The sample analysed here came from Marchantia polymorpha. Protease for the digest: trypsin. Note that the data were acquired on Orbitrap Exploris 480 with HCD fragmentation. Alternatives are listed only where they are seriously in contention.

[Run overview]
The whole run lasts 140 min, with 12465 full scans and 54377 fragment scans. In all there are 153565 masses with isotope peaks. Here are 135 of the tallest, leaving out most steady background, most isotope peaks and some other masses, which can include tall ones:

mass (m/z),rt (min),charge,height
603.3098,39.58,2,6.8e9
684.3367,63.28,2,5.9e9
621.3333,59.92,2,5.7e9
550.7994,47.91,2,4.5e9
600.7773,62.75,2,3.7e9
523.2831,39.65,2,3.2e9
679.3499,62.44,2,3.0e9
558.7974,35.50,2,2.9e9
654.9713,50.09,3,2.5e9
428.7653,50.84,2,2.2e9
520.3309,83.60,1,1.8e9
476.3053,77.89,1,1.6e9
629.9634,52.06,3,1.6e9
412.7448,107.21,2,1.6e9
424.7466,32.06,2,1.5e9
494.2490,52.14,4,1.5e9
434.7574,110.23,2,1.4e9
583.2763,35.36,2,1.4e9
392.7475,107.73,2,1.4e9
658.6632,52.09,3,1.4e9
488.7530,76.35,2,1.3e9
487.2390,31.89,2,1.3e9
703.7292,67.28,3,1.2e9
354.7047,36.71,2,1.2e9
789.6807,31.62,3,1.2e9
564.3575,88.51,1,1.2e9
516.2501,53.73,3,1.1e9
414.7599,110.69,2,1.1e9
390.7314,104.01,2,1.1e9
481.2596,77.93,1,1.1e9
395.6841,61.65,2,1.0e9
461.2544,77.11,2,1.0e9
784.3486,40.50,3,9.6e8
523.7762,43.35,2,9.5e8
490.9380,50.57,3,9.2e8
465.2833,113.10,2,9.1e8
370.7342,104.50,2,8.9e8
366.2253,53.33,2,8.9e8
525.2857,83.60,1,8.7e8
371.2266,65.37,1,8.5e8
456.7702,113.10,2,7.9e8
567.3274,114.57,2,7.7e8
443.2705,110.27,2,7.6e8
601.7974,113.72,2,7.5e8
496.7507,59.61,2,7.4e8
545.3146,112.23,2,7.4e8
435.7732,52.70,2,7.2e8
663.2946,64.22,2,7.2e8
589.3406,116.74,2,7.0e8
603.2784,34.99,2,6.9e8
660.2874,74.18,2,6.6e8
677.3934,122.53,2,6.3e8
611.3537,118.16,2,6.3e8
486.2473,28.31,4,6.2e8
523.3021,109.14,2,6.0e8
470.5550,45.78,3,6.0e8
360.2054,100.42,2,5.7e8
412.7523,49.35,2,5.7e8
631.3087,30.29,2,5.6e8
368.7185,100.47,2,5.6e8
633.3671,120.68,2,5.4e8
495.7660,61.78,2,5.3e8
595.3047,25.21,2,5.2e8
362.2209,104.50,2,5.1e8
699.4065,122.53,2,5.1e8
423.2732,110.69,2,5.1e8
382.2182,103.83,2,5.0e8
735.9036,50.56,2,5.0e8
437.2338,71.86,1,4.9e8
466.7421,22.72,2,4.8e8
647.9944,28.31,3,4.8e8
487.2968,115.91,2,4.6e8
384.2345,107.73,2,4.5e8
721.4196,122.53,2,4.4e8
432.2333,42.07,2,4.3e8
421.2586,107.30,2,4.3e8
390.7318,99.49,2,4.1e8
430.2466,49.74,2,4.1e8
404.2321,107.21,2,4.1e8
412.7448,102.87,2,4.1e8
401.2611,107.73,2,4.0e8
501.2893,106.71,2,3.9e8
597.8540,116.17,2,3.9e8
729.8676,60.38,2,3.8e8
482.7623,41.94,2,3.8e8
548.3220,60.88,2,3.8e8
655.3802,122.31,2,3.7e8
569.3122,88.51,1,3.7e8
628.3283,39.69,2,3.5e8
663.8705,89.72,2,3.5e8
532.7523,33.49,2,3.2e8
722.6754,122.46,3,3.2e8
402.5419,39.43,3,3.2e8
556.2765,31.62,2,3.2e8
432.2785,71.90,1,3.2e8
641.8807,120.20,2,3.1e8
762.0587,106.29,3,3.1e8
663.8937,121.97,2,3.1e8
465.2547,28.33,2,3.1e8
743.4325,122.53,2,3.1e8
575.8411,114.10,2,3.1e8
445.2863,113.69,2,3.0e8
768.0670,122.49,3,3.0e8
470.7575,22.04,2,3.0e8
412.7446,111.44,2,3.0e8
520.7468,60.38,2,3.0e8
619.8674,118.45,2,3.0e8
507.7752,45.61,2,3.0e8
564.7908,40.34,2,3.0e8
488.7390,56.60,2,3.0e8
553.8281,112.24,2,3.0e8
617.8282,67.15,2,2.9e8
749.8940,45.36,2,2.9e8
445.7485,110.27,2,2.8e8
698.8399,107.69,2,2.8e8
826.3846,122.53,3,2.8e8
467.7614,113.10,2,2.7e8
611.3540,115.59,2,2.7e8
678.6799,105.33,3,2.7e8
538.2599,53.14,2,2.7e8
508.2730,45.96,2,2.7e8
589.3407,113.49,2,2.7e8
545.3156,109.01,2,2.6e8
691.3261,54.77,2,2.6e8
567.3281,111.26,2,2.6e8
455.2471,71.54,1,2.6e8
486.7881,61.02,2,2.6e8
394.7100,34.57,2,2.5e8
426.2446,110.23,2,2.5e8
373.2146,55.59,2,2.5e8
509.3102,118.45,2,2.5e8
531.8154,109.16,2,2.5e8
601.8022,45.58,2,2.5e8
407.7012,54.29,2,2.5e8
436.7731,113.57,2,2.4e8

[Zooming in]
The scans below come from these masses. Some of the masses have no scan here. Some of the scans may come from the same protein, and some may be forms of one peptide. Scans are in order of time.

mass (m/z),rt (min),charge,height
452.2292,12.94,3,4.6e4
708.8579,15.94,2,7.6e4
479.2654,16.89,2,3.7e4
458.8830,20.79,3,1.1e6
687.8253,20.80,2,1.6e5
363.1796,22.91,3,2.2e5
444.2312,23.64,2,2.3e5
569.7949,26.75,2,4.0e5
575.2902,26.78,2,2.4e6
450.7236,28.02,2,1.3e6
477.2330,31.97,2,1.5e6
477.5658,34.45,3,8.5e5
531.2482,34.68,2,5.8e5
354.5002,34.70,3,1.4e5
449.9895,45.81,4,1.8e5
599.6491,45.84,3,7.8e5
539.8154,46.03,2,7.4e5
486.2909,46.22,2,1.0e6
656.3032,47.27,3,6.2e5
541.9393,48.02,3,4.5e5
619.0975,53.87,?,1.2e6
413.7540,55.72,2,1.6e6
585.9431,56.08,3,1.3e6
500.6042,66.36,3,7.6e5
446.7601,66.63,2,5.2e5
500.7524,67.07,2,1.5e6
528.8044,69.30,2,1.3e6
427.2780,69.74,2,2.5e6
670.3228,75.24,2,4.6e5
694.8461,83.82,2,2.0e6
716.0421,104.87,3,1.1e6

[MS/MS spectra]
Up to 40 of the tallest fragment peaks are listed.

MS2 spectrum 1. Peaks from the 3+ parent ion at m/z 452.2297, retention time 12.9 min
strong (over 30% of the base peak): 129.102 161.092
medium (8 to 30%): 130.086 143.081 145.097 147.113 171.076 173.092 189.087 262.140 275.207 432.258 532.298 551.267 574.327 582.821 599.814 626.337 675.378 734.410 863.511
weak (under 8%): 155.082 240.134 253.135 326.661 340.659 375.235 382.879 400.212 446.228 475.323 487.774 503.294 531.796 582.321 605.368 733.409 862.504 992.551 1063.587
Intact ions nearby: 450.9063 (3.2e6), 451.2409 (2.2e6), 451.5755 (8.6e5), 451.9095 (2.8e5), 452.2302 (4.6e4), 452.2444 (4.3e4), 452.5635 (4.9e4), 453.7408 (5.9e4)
Peaks accounted for: y3 +SIR 375.24 | y4 +Q 503.29 | y5 +A 574.33 | y6 +T 675.38 | b4 551.27 | b5^2+ +E 340.66 | p-H2O^3+ 446.23
Interpretation: ERQHETAQSIR
Confidence in the match: strong
Source protein: Acyl-CoA-binding domain-containing protein (AXG93_3310s1200, A0A176W2C6)

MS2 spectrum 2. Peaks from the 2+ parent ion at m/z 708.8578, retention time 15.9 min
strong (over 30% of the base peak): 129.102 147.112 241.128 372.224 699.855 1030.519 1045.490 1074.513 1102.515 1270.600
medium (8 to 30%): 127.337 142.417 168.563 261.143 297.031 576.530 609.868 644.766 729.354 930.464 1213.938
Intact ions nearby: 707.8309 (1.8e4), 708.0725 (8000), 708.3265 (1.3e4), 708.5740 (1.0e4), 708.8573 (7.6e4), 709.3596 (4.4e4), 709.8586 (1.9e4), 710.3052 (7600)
Peaks accounted for: y1 +K 147.11 | y4 +GPA 372.22 | y12 1030.52 | b7 729.35 | b11 1045.49 | b12 +G 1102.52 | b14 +PA 1270.60 | y1-H2O 129.10 | b2-NH3 241.13 | a12 1074.51 | p-H2O^2+ 699.86
Interpretation: TREPSSATGASGPAK
Confidence in the match: strong
Source protein: Mediator complex subunit 17 (AXG93_1219s1000, A0A176VIQ6)

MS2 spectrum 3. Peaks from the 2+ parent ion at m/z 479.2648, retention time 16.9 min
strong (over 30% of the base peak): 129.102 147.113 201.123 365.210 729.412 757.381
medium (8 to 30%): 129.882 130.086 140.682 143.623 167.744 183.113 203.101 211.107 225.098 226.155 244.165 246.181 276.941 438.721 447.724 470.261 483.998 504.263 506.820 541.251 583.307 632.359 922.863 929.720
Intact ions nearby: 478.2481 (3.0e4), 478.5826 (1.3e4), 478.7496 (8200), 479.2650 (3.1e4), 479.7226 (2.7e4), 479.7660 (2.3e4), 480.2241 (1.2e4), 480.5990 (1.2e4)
Peaks accounted for: y1 +K 147.11 | y2 +V 246.18 | y4 +EE 504.26 | y5 +K 632.36 | y6 +P 729.41 | y6^2+ 365.21 | b5 583.31 | y1-H2O 129.10 | y1-NH3 130.09 | b2-H2O 211.11 | a2 201.12 | p-H2O^2+ 470.26 | PK internal 226.16
Interpretation: EVPKEEVK
Confidence in the match: strong
Source protein: Uncharacterized protein (AXG93_2958s1090, A0A176VFQ9)

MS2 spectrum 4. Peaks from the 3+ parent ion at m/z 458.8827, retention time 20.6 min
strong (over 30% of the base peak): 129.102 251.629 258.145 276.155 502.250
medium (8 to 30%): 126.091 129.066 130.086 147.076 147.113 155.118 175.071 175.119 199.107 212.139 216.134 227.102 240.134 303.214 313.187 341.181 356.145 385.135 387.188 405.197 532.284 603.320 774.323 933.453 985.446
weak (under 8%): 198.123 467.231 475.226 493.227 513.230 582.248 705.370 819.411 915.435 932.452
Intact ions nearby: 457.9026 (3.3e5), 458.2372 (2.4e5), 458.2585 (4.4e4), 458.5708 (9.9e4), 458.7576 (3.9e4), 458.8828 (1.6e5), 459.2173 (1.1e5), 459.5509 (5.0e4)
Peaks accounted for: y1 +K 147.11 | y2 +E 276.16 | y3 +E 405.20 | y4 +P 502.25 | y4^2+ 251.63 | y7^2+ +DGV 387.19 | y9 +PD 985.45 | y9^2+ 493.23 | b2 +SS 175.07 | b8 774.32 | y1-H2O 129.10 | y1-NH3 130.09 | y2-H2O 258.15 | a2 147.08 | SK-H2O internal 198.12 | PE-CO internal 199.11 | SK internal 216.13 | PE internal 227.10 | SKP internal 313.19 | KPD internal 341.18 | PEE internal 356.15 | PDDG internal 385.14
Interpretation: SSSKPDDGVPEEK
Confidence in the match: very strong
Source protein: Uncharacterized protein (AXG93_4129s1180, A0A176VES5)

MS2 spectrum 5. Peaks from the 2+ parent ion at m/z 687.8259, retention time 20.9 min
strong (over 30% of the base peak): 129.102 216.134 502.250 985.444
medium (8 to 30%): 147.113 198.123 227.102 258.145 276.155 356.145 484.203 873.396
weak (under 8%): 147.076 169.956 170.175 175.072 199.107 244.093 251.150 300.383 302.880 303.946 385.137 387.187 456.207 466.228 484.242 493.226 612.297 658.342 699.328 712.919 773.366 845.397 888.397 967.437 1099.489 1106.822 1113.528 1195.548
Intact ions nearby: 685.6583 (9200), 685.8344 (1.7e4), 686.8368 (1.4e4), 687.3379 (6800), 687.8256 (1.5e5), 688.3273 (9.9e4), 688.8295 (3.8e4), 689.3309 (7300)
The same neutral mass as scan 4, in a different charge state and at about the same time. The peaks in common include that scan's b2, y1, y2, y4, y7^2+, y9 and y9^2+.
Peaks accounted for: y1 +K 147.11 | y2 +E 276.16 | y4 +PE 502.25 | y6 +GV 658.34 | y7 +D 773.37 | y7^2+ 387.19 | y8 +D 888.40 | y9 +P 985.44 | y9^2+ 493.23 | y10 +K 1113.53 | b2 +SS 175.07 | b9 873.40 | b11 +PE 1099.49 | y1-H2O 129.10 | y2-H2O 258.15 | y4-H2O 484.24 | y9-H2O 967.44 | b3-H2O 244.09 | a2 147.08 | a9 845.40 | SK-H2O internal 198.12 | PE-CO internal 199.11 | SK internal 216.13 | PE internal 227.10 | PEE internal 356.15 | PDDG internal 385.14 | KPDD internal 456.21 | PDDGV internal 484.20
Interpretation: SSSKPDDGVPEEK
Confidence in the match: strong
Source protein: Uncharacterized protein (AXG93_4129s1180, A0A176VES5)

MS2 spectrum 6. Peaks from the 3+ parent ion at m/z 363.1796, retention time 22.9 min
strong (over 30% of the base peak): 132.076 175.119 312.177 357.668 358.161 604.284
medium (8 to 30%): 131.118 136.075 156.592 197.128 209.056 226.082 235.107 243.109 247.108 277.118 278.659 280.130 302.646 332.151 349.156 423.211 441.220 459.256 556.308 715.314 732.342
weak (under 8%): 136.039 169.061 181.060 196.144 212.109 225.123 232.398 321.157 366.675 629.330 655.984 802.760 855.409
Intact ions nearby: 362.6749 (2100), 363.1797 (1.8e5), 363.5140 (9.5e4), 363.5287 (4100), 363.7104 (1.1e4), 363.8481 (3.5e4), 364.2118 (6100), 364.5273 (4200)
Peaks accounted for: y1 +R 175.12 | y2 +H 312.18 | y2^2+ 156.59 | y3 +E 441.22 | y4 +Y 604.28 | y4^2+ 302.65 | y5 +Q 732.34 | y5^2+ 366.68 | b2 +NQ 243.11 | y3-H2O 423.21 | y3-H2O^2+ 212.11 | y5-NH3 715.31 | y5-H2O^2+ 357.67 | y5-NH3^2+ 358.16 | b2-NH3 226.08 | imm Y 136.08
Interpretation: NQLQYEHR
Confidence in the match: very strong
Source protein: Structural maintenance of chromosomes protein (Mp_1g29090, A0AAF6AVF5)

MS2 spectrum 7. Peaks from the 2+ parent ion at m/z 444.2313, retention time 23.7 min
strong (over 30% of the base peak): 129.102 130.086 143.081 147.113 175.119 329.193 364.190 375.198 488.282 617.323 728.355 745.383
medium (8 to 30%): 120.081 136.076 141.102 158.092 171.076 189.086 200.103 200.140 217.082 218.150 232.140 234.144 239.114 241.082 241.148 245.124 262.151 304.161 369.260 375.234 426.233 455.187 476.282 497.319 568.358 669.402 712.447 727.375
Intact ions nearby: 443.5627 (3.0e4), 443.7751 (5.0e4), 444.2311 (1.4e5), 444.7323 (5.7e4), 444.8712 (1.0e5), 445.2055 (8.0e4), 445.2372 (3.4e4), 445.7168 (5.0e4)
Peaks accounted for: y1 +R 175.12 | y2 +E 304.16 | y3 +A 375.20 | y4 +L 488.28 | y5 +E 617.32 | y6 +Q 745.38 | b2 +AA 143.08 | y1-NH3 158.09 | y6-H2O 727.38 | y6-NH3 728.36 | y6-H2O^2+ 364.19 | AQ internal 200.10
Interpretation: AAQELAER
Confidence in the match: very strong
Source protein: Structural maintenance of chromosomes protein (Mp_1g29090, A0AAF6AVF5)

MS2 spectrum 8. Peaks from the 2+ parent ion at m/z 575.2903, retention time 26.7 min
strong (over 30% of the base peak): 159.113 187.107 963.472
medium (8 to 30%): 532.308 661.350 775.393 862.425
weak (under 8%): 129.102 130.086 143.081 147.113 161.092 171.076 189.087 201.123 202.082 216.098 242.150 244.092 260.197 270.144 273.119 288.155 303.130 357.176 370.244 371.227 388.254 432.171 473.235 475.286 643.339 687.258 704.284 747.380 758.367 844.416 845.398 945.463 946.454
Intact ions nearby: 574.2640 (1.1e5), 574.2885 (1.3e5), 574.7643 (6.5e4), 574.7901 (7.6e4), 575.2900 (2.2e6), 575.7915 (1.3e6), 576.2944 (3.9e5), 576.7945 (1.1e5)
Peaks accounted for: y1 +K 147.11 | y2 +L 260.20 | y3 +Q 388.25 | y4 +S 475.29 | y5 +G 532.31 | y6 +E 661.35 | y7 +N 775.39 | y8 +S 862.43 | y9 +T 963.47 | b2 +SV 187.11 | b3 +T 288.16 | y1-H2O 129.10 | y1-NH3 130.09 | y3-H2O 370.24 | y3-NH3 371.23 | y6-H2O 643.34 | y7-NH3 758.37 | y8-H2O 844.42 | y8-NH3 845.40 | y9-H2O 945.46 | y9-NH3 946.45 | y9-H2O^2+ 473.24 | b3-H2O 270.14 | b4-H2O 357.18 | a2 159.11 | TS-CO internal 161.09 | TS-H2O internal 171.08 | TS internal 189.09 | VT internal 201.12 | SN internal 202.08 | SQ internal 216.10 | QL internal 242.15 | NE internal 244.09 | GSQ internal 273.12 | TSN internal 303.13 | TSNE internal 432.17
Interpretation: SVTSNEGSQLK
Confidence in the match: very strong
Source protein: Ribosomal protein eL8/eL30/eS12/Gadd45 domain-containing protein (AXG93_2035s1750, A0A176VR40)

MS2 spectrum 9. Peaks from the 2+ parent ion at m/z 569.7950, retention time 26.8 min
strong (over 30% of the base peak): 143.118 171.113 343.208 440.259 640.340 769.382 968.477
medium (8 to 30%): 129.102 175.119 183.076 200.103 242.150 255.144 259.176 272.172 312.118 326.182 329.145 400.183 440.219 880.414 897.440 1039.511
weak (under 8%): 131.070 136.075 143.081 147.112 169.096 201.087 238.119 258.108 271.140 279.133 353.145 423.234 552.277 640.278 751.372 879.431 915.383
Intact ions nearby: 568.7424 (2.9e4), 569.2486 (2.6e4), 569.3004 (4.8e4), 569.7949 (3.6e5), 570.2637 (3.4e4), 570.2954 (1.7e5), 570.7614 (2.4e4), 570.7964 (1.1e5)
Peaks accounted for: y1 +R 175.12 | y2 +P 272.17 | y3 +A 343.21 | y4 +P 440.26 | y6 +AE 640.34 | y7 +E 769.38 | y8 +Q 897.44 | y9 +A 968.48 | y10 +A 1039.51 | b2 +VA 171.11 | b3 +A 242.15 | y2-NH3 255.14 | y3-NH3 326.18 | y4-NH3 423.23 | y7-H2O 751.37 | y8-H2O 879.43 | y8-NH3 880.41 | y8-H2O^2+ 440.22 | b6-H2O 552.28 | a2 143.12 | AA internal 143.08 | PA internal 169.10 | EA-H2O internal 183.08 | AQ internal 200.10 | EA internal 201.09 | QE internal 258.11 | AAQ internal 271.14 | AQE internal 329.15 | AAQE internal 400.18
Interpretation: VAAQEAEPAPR
Confidence in the match: very strong
Source protein: Homeobox domain-containing protein (AXG93_1923s1410, A0A176VF77)

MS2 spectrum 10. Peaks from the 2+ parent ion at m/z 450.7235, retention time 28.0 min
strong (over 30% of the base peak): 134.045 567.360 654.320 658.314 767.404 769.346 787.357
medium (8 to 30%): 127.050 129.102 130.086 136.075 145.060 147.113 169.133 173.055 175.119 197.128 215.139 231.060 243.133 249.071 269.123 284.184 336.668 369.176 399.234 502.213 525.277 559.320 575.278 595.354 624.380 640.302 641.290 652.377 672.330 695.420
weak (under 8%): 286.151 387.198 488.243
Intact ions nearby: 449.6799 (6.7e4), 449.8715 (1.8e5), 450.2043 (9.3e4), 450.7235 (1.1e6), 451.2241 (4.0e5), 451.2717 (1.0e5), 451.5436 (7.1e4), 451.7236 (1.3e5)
Peaks accounted for: y1 +R 175.12 | y3 +PD 387.20 | y4 +T 488.24 | y5 +S 575.28 | y6 +P 672.33 | y6^2+ 336.67 | y7 +D 787.36 | y6-H2O 654.32 | y7-H2O 769.35
Interpretation: LDPSTPDR
Confidence in the match: strong
Source protein: Spindle and kinetochore-associated protein 3 (Mp_6g19880, A0AAF6BTZ0)

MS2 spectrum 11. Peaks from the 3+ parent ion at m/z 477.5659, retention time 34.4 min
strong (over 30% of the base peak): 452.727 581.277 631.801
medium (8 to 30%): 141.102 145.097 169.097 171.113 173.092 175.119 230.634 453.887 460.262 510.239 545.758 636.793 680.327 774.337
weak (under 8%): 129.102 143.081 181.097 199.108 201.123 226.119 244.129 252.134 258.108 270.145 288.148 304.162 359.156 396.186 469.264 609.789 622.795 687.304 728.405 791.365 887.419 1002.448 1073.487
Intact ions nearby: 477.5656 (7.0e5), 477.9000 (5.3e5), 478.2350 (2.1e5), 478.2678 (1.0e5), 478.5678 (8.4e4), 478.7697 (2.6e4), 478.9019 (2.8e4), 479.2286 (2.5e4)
Peaks accounted for: y1 +R 175.12 | y2 +E 304.16 | y3 +R 460.26 | y3^2+ 230.63 | y4^2+ +D 288.15 | y6 +SE 791.37 | y6^2+ 396.19 | y7^2+ +I 452.73 | y8^2+ +D 510.24 | y9^2+ +A 545.76 | y10^2+ +A 581.28 | y11^2+ +T 631.80 | y12^2+ +P 680.33 | y12^3+ 453.89 | b2 +AP 169.10 | b3 +T 270.15 | y5-NH3 687.30 | y6-NH3 774.34 | y7-NH3 887.42 | y8-NH3 1002.45 | y9-NH3 1073.49 | y11-H2O^2+ 622.80 | b3-H2O 252.13 | a2 141.10 | AA internal 143.08 | TA-CO internal 145.10 | PT-CO internal 171.11 | TA internal 173.09 | PT-H2O internal 181.10 | PT internal 199.11 | IS internal 201.12 | TAA-H2O internal 226.12 | TAA internal 244.13 | AAD internal 258.11 | TAAD internal 359.16
Interpretation: APTAADISEDRER
Confidence in the match: very strong
Source protein: Uncharacterized protein (AXG93_4129s1180, A0A176VES5)

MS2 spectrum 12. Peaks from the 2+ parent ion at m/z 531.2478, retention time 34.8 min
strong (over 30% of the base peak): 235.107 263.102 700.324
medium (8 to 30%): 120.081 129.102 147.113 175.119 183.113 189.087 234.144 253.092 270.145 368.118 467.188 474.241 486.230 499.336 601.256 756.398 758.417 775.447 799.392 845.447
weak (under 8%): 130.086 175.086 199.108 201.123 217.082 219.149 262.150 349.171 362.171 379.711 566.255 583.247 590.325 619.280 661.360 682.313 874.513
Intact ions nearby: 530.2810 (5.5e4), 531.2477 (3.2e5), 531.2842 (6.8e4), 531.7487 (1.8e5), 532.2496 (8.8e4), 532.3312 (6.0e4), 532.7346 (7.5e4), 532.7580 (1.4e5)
Peaks accounted for: y1 +K 147.11 | y2 +S 234.14 | y3 +D 349.17 | y4 +H 486.23 | y5 +D 601.26 | y6 +V 700.32 | y7 +V 799.39 | b2 +DF 263.10 | b3 +V 362.17 | y1-H2O 129.10 | y1-NH3 130.09 | y5-H2O 583.25 | y6-H2O 682.31 | a2 235.11 | DH internal 253.09 | DHD internal 368.12 | VDHD internal 467.19 | imm F 120.08
Interpretation: DFVVDHDSK
Confidence in the match: very strong
Source protein: protein-disulfide reductase (Mp_3g20240, A0AAF6B2V3)

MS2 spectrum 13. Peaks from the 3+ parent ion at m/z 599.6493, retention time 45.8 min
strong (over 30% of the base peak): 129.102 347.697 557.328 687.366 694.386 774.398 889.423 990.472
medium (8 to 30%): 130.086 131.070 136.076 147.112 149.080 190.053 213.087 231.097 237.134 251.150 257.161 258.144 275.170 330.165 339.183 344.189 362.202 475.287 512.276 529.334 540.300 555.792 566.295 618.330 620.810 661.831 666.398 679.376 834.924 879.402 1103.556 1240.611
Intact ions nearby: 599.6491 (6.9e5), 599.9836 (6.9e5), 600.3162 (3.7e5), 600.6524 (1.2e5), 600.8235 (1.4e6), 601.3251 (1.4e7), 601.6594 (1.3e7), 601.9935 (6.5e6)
Peaks accounted for: y1 +K 147.11 | y2 +Q 275.17 | y3 +S 362.20 | y4 +L 475.29 | y6 +PD 687.37 | y6^2+ 344.19 | y7 +S 774.40 | y8 +D 889.42 | y9 +T 990.47 | y10 +I 1103.56 | y11 +H 1240.61 | y11^2+ 620.81 | y15^2+ 834.92 | b5 557.33 | b6 +H 694.39 | b6^2+ 347.70 | b9^2+ +ITD 512.28 | b10^2+ +S 555.79 | b12^2+ +PD 661.83 | y1-H2O 129.10 | y1-NH3 130.09 | y2-H2O 257.16 | y2-NH3 258.14 | b5-NH3 540.30 | b6-NH3^2+ 339.18 | a5 529.33 | PD internal 213.09 | TE internal 231.10 | VH internal 237.13 | HI internal 251.15 | TEV internal 330.17
Interpretation: KTEVVHITDSPDLSQK
Confidence in the match: very strong
Source protein: DNA-binding protein RHL1 (AXG93_473s1080, A0A176W2G0)

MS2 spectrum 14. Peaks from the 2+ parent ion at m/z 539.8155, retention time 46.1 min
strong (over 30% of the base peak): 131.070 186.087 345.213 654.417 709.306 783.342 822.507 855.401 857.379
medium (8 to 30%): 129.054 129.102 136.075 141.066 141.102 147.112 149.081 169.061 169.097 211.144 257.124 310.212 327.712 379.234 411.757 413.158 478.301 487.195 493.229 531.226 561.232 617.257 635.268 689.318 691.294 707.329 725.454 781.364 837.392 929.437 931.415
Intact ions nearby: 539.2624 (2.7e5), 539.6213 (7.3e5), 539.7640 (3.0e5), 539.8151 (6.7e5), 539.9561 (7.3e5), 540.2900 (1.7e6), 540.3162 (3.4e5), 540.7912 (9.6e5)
Peaks accounted for: y1 +K 147.11 | y3 +PT 345.21 | y6 +PLV 654.42 | y6^2+ 327.71 | y7 +A 725.45 | y8 +P 822.51 | y8^2+ 411.76 | b2 +AN 186.09 | b3 +A 257.12 | y1-H2O 129.10 | b2-NH3 169.06 | PLV internal 310.21 | PAPL internal 379.23 | PAPLV internal 478.30
Interpretation: ANAPAPLVPTK
Confidence in the match: very strong
Source protein: DNA-binding protein RHL1 (AXG93_473s1080, A0A176W2G0)

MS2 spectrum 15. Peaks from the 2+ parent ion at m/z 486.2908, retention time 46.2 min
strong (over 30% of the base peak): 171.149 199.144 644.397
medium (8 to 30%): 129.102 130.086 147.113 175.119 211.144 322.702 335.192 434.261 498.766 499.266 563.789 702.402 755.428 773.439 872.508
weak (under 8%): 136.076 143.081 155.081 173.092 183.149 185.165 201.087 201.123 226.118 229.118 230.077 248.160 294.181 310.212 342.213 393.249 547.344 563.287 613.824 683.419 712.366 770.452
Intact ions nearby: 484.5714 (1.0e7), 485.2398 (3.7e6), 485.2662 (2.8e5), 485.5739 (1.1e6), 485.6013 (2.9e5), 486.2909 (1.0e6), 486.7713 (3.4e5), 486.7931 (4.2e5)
Peaks accounted for: y1 +K 147.11 | y2 +T 248.16 | y3 +S 335.19 | y4 +V 434.26 | y5 +L 547.34 | y6 +P 644.40 | y6^2+ 322.70 | y7 +E 773.44 | y8 +V 872.51 | b2 +VV 199.14 | y1-H2O 129.10 | y1-NH3 130.09 | y7-H2O 755.43 | a2 171.15 | PL-CO internal 183.15 | VE-CO internal 201.12 | PL internal 211.14 | VE internal 229.12 | PLV internal 310.21
Interpretation: VVEPLVSTK
Confidence in the match: very strong
Source protein: Homeobox domain-containing protein (AXG93_1923s1410, A0A176VF77)

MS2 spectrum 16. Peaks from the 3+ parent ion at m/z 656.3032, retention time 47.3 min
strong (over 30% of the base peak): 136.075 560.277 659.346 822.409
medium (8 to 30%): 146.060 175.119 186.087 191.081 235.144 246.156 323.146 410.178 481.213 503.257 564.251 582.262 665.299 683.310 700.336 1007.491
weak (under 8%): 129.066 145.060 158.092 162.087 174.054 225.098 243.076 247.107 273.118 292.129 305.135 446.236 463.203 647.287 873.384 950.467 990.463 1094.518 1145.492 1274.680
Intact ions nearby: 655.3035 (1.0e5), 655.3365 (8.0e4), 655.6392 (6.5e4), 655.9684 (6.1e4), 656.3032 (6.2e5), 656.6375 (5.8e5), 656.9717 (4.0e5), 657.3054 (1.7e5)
Peaks accounted for: none
Interpretation: no confident match

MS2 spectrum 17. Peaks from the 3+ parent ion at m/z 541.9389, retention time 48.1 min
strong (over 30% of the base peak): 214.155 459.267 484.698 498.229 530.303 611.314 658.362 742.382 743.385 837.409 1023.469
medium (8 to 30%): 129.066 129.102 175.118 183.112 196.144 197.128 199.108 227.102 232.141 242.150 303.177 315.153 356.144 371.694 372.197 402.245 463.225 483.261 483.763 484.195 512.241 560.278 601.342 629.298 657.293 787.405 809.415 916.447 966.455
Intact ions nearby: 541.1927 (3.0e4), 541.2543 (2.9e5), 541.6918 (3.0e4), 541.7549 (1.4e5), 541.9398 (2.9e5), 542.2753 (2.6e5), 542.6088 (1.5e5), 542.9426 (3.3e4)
Peaks accounted for: y1 +R 175.12 | y2 +G 232.14 | y3 +A 303.18 | y4 +V 402.25 | y5 +G 459.27 | y6 +A 530.30 | y7 +A 601.34 | y8 +G 658.36 | y9 +E 787.41 | y10 +E 916.45 | b4 498.23 | b5 +I 611.31 | b7 +PE 837.41 | b8 +E 966.46 | b9 +G 1023.47 | b9^2+ 512.24 | a7 809.42 | GA internal 129.07 | PE-CO internal 199.11 | PE internal 227.10 | PEE internal 356.14
Interpretation: RPEDIPEEGAAGVAGR
Confidence in the match: very strong
Source protein: Small-subunit processome Utp12 domain-containing protein (AXG93_786s1060, A0A176WHU0)

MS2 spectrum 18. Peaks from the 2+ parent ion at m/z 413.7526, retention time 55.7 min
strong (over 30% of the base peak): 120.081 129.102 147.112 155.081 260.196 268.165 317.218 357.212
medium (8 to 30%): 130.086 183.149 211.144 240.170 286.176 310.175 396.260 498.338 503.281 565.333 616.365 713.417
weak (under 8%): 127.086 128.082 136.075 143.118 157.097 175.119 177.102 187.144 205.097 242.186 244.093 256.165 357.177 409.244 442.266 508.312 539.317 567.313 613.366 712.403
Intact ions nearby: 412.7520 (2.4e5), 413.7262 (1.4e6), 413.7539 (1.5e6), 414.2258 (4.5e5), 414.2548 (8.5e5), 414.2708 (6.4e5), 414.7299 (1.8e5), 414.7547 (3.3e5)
Peaks accounted for: y1 +K 147.11 | y2 +L 260.20 | y3 +G 317.22 | y5 +GE 503.28 | y6 +L 616.37 | y7 +P 713.42 | y7^2+ 357.21 | b2 +LP 211.14 | b6 567.31 | y1-H2O 129.10 | y1-NH3 130.09 | y2-H2O 242.19 | a2 183.15 | a6 539.32 | GEG internal 244.09 | PLG internal 268.17 | LGEG internal 357.18
Interpretation: LPLGEGLK
Confidence in the match: very strong
Source protein: Enoyl-CoA hydratase (AXG93_3545s1120, A0A176VW16)
Another precursor seems to contribute: GGFGVVYK, 2+, precursor 413.73. Ions: y2 310.18 | y3 409.24 | y4 508.31 | y5 565.33 | y6 712.40

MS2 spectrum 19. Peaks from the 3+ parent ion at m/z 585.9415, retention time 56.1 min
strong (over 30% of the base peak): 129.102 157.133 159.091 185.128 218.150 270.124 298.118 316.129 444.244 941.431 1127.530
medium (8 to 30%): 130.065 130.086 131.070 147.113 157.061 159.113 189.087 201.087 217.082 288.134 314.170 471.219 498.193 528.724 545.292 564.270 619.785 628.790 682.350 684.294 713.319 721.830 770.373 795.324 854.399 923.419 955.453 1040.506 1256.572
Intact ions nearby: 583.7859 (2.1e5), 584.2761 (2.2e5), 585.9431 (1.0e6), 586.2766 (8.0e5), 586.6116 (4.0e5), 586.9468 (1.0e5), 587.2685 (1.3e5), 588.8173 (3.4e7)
Peaks accounted for: y1 +K 147.11 | y2 +A 218.15 | y4 +PE 444.24 | y5 +T 545.29 | y6 +H 682.35 | y8 +GD 854.40 | y9 +S 941.43 | y9^2+ 471.22 | y10 +V 1040.51 | y11 +S 1127.53 | y11^2+ 564.27 | y12 +E 1256.57 | y12^2+ 628.79 | y13^2+ +W 721.83 | b2 +LA 185.13 | b3 +E 314.17 | y1-H2O 129.10 | y1-NH3 130.09 | y9-H2O 923.42 | y12-H2O^2+ 619.79 | y13-NH3^2+ 713.32 | a2 157.13 | ES-CO internal 189.09 | AE internal 201.09 | ES internal 217.08 | EW-CO internal 288.13 | EW-H2O internal 298.12 | EW internal 316.13 | imm W 159.09
Interpretation: LAEWESVSGDHTPEAK
Confidence in the match: very strong
Source protein: Uncharacterized protein (AXG93_4129s1180, A0A176VES5)

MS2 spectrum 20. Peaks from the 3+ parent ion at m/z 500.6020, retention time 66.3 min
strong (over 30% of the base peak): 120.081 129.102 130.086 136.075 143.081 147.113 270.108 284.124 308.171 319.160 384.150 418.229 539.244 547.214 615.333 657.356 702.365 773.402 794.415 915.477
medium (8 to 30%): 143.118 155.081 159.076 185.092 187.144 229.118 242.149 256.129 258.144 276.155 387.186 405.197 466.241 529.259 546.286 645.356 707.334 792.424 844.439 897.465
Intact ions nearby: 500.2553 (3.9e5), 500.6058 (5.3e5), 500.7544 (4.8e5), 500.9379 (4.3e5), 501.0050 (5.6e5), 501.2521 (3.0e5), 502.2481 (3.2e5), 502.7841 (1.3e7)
Peaks accounted for: y1 +K 147.11 | y2 +E 276.16 | y3 +E 405.20 | y5 +PI 615.33 | y5^2+ 308.17 | y6 +S 702.37 | y7 +A 773.40 | y8 +A 844.44 | y9 +A 915.48 | b2 +AA 143.08 | b3 +V 242.15 | y1-H2O 129.10 | y1-NH3 130.09 | y2-H2O 258.14 | y3-H2O 387.19 | y9-H2O 897.47 | ASP internal 256.13
Interpretation: AAVETIAAASPIEEK
Confidence in the match: very strong
Source protein: Uncharacterized protein (AXG93_4129s1180, A0A176VES5)

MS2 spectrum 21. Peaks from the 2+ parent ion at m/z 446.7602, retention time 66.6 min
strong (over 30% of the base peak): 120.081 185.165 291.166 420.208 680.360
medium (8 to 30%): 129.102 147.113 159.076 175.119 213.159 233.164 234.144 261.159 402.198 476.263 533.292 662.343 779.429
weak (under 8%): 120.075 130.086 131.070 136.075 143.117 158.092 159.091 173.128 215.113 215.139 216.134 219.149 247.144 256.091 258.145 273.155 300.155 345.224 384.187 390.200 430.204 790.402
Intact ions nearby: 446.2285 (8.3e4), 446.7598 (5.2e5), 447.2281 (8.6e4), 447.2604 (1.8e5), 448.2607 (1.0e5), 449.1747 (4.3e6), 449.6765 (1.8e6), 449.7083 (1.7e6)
Peaks accounted for: y1 +K 147.11 | y2 +S 234.14 | y3 +G 291.17 | y4 +E 420.21 | y5 +L 533.29 | y6 +F 680.36 | y7 +V 779.43 | b2 +LV 213.16 | y1-H2O 129.10 | y1-NH3 130.09 | y2-H2O 216.13 | y3-H2O 273.16 | y4-H2O 402.20 | y5-H2O^2+ 258.15 | y6-H2O 662.34 | a2 185.17 | VF-CO internal 219.15 | FL-CO internal 233.16 | VF internal 247.14 | FL internal 261.16 | LEG internal 300.16 | FLE internal 390.20 | imm F 120.08
Interpretation: LVFLEGSK
Confidence in the match: very strong
Source protein: Protein kinase domain-containing protein (AXG93_4689s1750, A0A176WKL1)

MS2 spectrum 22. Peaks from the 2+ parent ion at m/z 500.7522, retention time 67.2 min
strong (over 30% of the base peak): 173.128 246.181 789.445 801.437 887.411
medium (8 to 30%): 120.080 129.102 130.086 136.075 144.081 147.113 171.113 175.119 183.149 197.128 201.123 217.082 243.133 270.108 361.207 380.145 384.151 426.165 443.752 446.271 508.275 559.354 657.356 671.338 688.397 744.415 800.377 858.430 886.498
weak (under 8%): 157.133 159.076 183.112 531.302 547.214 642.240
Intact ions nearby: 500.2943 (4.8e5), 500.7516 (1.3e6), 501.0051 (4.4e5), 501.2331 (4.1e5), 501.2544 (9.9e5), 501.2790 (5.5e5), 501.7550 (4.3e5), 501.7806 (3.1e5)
Peaks accounted for: y1 +K 147.11 | y2 +V 246.18 | y3 +D 361.21 | y4 +F 508.28 | y5 +Y 671.34 | y6 +E 800.38 | y7 +S 887.41 | b2 +LS 201.12 | y1-H2O 129.10 | y1-NH3 130.09 | b2-H2O 183.11 | a2 173.13 | SE internal 217.08 | SEY internal 380.15 | YFD internal 426.17 | imm F 120.08 | imm Y 136.08
Interpretation: LSEYFDVK
Confidence in the match: very strong
Source protein: protein-disulfide reductase (Mp_3g20240, A0AAF6B2V3)
Another precursor seems to contribute: LPTEITGLR, 2+, precursor 500.29. Ions: y1 175.12 | y4 446.27 | y5 559.35 | y6 688.40 | y7 789.45 | y8 886.50

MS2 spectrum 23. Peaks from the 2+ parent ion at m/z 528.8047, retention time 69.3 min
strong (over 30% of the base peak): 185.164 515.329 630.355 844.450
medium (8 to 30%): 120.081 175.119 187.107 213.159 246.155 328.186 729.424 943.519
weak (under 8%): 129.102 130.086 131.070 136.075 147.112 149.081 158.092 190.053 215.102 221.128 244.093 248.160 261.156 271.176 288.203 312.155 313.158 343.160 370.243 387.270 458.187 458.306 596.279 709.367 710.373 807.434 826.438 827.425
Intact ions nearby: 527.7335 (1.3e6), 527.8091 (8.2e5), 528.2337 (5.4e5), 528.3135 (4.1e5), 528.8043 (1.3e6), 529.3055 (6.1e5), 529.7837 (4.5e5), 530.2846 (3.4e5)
Peaks accounted for: y1 +R 175.12 | y2 +L 288.20 | y3 +V 387.27 | y4 +A 458.31 | y5 +G 515.33 | y6 +D 630.36 | y7 +V 729.42 | y8 +D 844.45 | y9 +V 943.52 | b2 +LV 213.16 | b3 +D 328.19 | y1-NH3 158.09 | y2-NH3 271.18 | y3-NH3 370.24 | y8-H2O 826.44 | y8-NH3 827.43 | a2 185.16 | VD-CO internal 187.11 | VD internal 215.10 | DGA internal 244.09 | VDGA internal 343.16
Interpretation: LVDVDGAVLR
Confidence in the match: very strong
Source protein: Conserved oligomeric Golgi complex subunit 2 (AXG93_2852s1110, A0A176WM95)

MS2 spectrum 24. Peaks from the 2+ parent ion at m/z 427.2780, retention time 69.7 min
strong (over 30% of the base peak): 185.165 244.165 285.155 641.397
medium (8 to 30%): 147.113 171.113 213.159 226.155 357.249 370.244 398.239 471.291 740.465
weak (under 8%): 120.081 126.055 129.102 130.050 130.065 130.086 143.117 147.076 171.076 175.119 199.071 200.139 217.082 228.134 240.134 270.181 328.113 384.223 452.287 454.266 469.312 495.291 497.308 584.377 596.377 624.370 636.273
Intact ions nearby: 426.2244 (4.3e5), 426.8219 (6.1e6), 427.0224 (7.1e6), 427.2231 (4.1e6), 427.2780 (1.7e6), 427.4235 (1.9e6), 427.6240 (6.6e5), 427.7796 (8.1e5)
Peaks accounted for: y1 +K 147.11 | y2 +P 244.17 | y3 +L 357.25 | y4 +N 471.29 | y5 +I 584.38 | y6 +G 641.40 | y7 +V 740.47 | b2 +LV 213.16 | b3 +G 270.18 | b5 +IN 497.31 | y1-H2O 129.10 | y1-NH3 130.09 | y2-H2O 226.16 | y4-NH3 454.27 | y6-NH3 624.37 | a2 185.17 | a5 469.31 | GI-CO internal 143.12 | GI internal 171.11 | IN-CO internal 200.14 | IN internal 228.13 | GIN internal 285.16 | VGIN internal 384.22 | GINL internal 398.24
Interpretation: LVGINLPK
Confidence in the match: very strong
Source protein: Large ribosomal subunit protein uL3c (AXG93_4491s1200, A0A176WQE3)

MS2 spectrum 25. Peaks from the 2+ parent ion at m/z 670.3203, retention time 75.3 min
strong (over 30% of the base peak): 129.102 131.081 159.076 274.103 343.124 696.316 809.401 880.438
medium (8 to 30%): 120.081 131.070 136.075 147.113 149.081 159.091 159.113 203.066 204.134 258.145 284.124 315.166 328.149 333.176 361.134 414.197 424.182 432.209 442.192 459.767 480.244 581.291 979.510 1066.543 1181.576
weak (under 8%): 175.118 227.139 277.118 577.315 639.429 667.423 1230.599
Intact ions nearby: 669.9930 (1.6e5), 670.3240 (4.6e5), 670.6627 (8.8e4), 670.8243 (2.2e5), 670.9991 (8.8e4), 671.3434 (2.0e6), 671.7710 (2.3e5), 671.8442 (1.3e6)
Peaks accounted for: y1 +K 147.11 | y2 +G 204.13 | y3 +E 333.18 | y4 +F 480.24 | y5 +T 581.29 | y6 +D 696.32 | y7 +L 809.40 | y8 +A 880.44 | y9 +V 979.51 | y10 +S 1066.54 | y11 +D 1181.58 | b2 +SA 159.08 | b3 +D 274.10 | b4 +S 361.13 | y1-H2O 129.10 | y3-H2O 315.17 | y8-NH3^2+ 432.21 | b4-H2O 343.12 | b5-H2O 442.19 | a2 131.08 | DS internal 203.07 | SVA internal 258.15 | FE internal 277.12 | imm F 120.08
Interpretation: SADSVALDTFEGK
Confidence in the match: very strong
Source protein: Acyl-CoA-binding domain-containing protein (AXG93_3310s1200, A0A176W2C6)

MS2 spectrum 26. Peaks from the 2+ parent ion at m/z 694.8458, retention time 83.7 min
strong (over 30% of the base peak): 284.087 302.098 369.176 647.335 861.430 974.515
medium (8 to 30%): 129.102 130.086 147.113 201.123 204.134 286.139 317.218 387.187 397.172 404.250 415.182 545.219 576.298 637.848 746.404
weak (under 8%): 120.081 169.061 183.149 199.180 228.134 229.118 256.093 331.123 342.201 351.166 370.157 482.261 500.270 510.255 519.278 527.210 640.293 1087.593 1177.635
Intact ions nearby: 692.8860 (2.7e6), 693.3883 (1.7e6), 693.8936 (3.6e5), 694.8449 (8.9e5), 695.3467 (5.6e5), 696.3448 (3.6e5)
Peaks accounted for: y1 +K 147.11 | y2 +G 204.13 | y3 +I 317.22 | y4 +S 404.25 | y5 +D 519.28 | y6 +G 576.30 | y7 +A 647.34 | y8 +V 746.40 | y9 +D 861.43 | y10 +I 974.52 | y11 +L 1087.59 | b3 +EGD 302.10 | b4 +L 415.18 | y1-H2O 129.10 | y1-NH3 130.09 | b2-H2O 169.06 | b3-H2O 284.09 | b4-H2O 397.17 | b5-H2O 510.26 | a4 387.19 | SI internal 201.12 | VAG internal 228.13 | DL internal 229.12 | GDL internal 286.14 | AGDS internal 331.12 | DLI internal 342.20
Interpretation: EGDLIDVAGDSIGK
Confidence in the match: very strong
Source protein: Large ribosomal subunit protein uL3c (AXG93_4491s1200, A0A176WQE3)

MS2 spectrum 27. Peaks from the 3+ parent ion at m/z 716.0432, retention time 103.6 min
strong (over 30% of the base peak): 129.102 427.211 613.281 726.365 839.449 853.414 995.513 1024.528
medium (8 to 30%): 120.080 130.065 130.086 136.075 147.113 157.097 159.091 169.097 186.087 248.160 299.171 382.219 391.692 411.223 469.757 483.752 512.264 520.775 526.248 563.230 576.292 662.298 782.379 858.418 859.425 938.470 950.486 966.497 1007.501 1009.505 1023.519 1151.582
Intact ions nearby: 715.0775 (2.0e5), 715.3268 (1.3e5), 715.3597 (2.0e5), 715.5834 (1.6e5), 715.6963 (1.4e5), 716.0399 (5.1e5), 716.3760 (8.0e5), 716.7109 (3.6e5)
Peaks accounted for: none
Interpretation: unidentified

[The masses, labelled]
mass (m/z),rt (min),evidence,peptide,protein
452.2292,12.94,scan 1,ERQHETAQSIR,Acyl-CoA-binding domain-containing protein (A0A176W2C6)
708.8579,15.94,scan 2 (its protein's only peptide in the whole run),TREPSSATGASGPAK,Mediator complex subunit 17 (A0A176VIQ6) (rests on one peptide)
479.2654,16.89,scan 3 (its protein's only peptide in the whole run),EVPKEEVK,Uncharacterized protein (A0A176VFQ9) (rests on one peptide)
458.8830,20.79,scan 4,SSSKPDDGVPEEK,Uncharacterized protein (A0A176VES5)
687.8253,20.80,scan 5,SSSKPDDGVPEEK,Uncharacterized protein (A0A176VES5)
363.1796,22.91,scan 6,NQLQYEHR,Structural maintenance of chromosomes protein (A0AAF6AVF5)
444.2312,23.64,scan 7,AAQELAER,Structural maintenance of chromosomes protein (A0AAF6AVF5)
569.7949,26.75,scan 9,VAAQEAEPAPR,Homeobox domain-containing protein (A0A176VF77)
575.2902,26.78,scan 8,SVTSNEGSQLK,Ribosomal protein eL8/eL30/eS12/Gadd45 domain-containing protein (A0A176VR40)
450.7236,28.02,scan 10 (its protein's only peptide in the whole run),LDPSTPDR,Spindle and kinetochore-associated protein 3 (A0AAF6BTZ0) (rests on one peptide)
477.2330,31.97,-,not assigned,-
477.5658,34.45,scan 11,APTAADISEDRER,Uncharacterized protein (A0A176VES5)
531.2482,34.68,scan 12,DFVVDHDSK,protein-disulfide reductase (A0AAF6B2V3)
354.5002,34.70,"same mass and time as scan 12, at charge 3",DFVVDHDSK,protein-disulfide reductase (A0AAF6B2V3)
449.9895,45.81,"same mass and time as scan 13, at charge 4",KTEVVHITDSPDLSQK,DNA-binding protein RHL1 (A0A176W2G0)
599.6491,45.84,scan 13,KTEVVHITDSPDLSQK,DNA-binding protein RHL1 (A0A176W2G0)
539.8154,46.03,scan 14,ANAPAPLVPTK,DNA-binding protein RHL1 (A0A176W2G0)
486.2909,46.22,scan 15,VVEPLVSTK,Homeobox domain-containing protein (A0A176VF77)
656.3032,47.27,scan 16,not assigned,-
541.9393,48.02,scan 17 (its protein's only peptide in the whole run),RPEDIPEEGAAGVAGR,Small-subunit processome Utp12 domain-containing protein (A0A176WHU0) (rests on one peptide)
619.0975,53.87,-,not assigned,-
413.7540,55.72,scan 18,LPLGEGLK,Enoyl-CoA hydratase (A0A176VW16)
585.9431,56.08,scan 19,LAEWESVSGDHTPEAK,Uncharacterized protein (A0A176VES5)
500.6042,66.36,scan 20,AAVETIAAASPIEEK,Uncharacterized protein (A0A176VES5)
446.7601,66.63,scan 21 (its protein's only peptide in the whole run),LVFLEGSK,Protein kinase domain-containing protein (A0A176WKL1) (rests on one peptide)
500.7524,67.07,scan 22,LSEYFDVK,protein-disulfide reductase (A0AAF6B2V3)
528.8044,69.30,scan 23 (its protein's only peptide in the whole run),LVDVDGAVLR,Conserved oligomeric Golgi complex subunit 2 (A0A176WM95) (rests on one peptide)
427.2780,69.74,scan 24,LVGINLPK,Large ribosomal subunit protein uL3c (A0A176WQE3)
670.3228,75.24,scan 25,SADSVALDTFEGK,Acyl-CoA-binding domain-containing protein (A0A176W2C6)
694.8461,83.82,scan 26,EGDLIDVAGDSIGK,Large ribosomal subunit protein uL3c (A0A176WQE3)
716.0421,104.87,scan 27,not assigned,-

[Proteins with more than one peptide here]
- Scans 1 and 25: 2 peptides of Acyl-CoA-binding domain-containing protein (AXG93_3310s1200, A0A176W2C6). These scans cover residues 509-532 of its 831 residues.
- Scans 4, 5, 11, 19 and 20: 4 peptides of Uncharacterized protein (AXG93_4129s1180, A0A176VES5). These scans cover residues 116-131, 263-275, 292-304 and 340-354 of its 588 residues.
- Scans 6 and 7: 2 peptides of Structural maintenance of chromosomes protein (Mp_1g29090, A0AAF6AVF5). These scans cover residues 803-810 and 823-830 of its 1220 residues.
- Scans 9 and 15: 2 peptides of Homeobox domain-containing protein (AXG93_1923s1410, A0A176VF77). These scans cover residues 349-359 and 1283-1291 of its 2073 residues.
- Scans 12 and 22: 2 peptides of protein-disulfide reductase (Mp_3g20240, A0AAF6B2V3). These scans cover residues 374-382 and 468-475 of its 632 residues.
- Scans 13 and 14: 2 peptides of DNA-binding protein RHL1 (AXG93_473s1080, A0A176W2G0). These scans cover residues 40-50 and 320-335 of its 374 residues.
- Scans 24 and 26: 2 peptides of Large ribosomal subunit protein uL3c (AXG93_4491s1200, A0A176WQE3). These scans cover residues 250-263 and 354-361 of its 361 residues.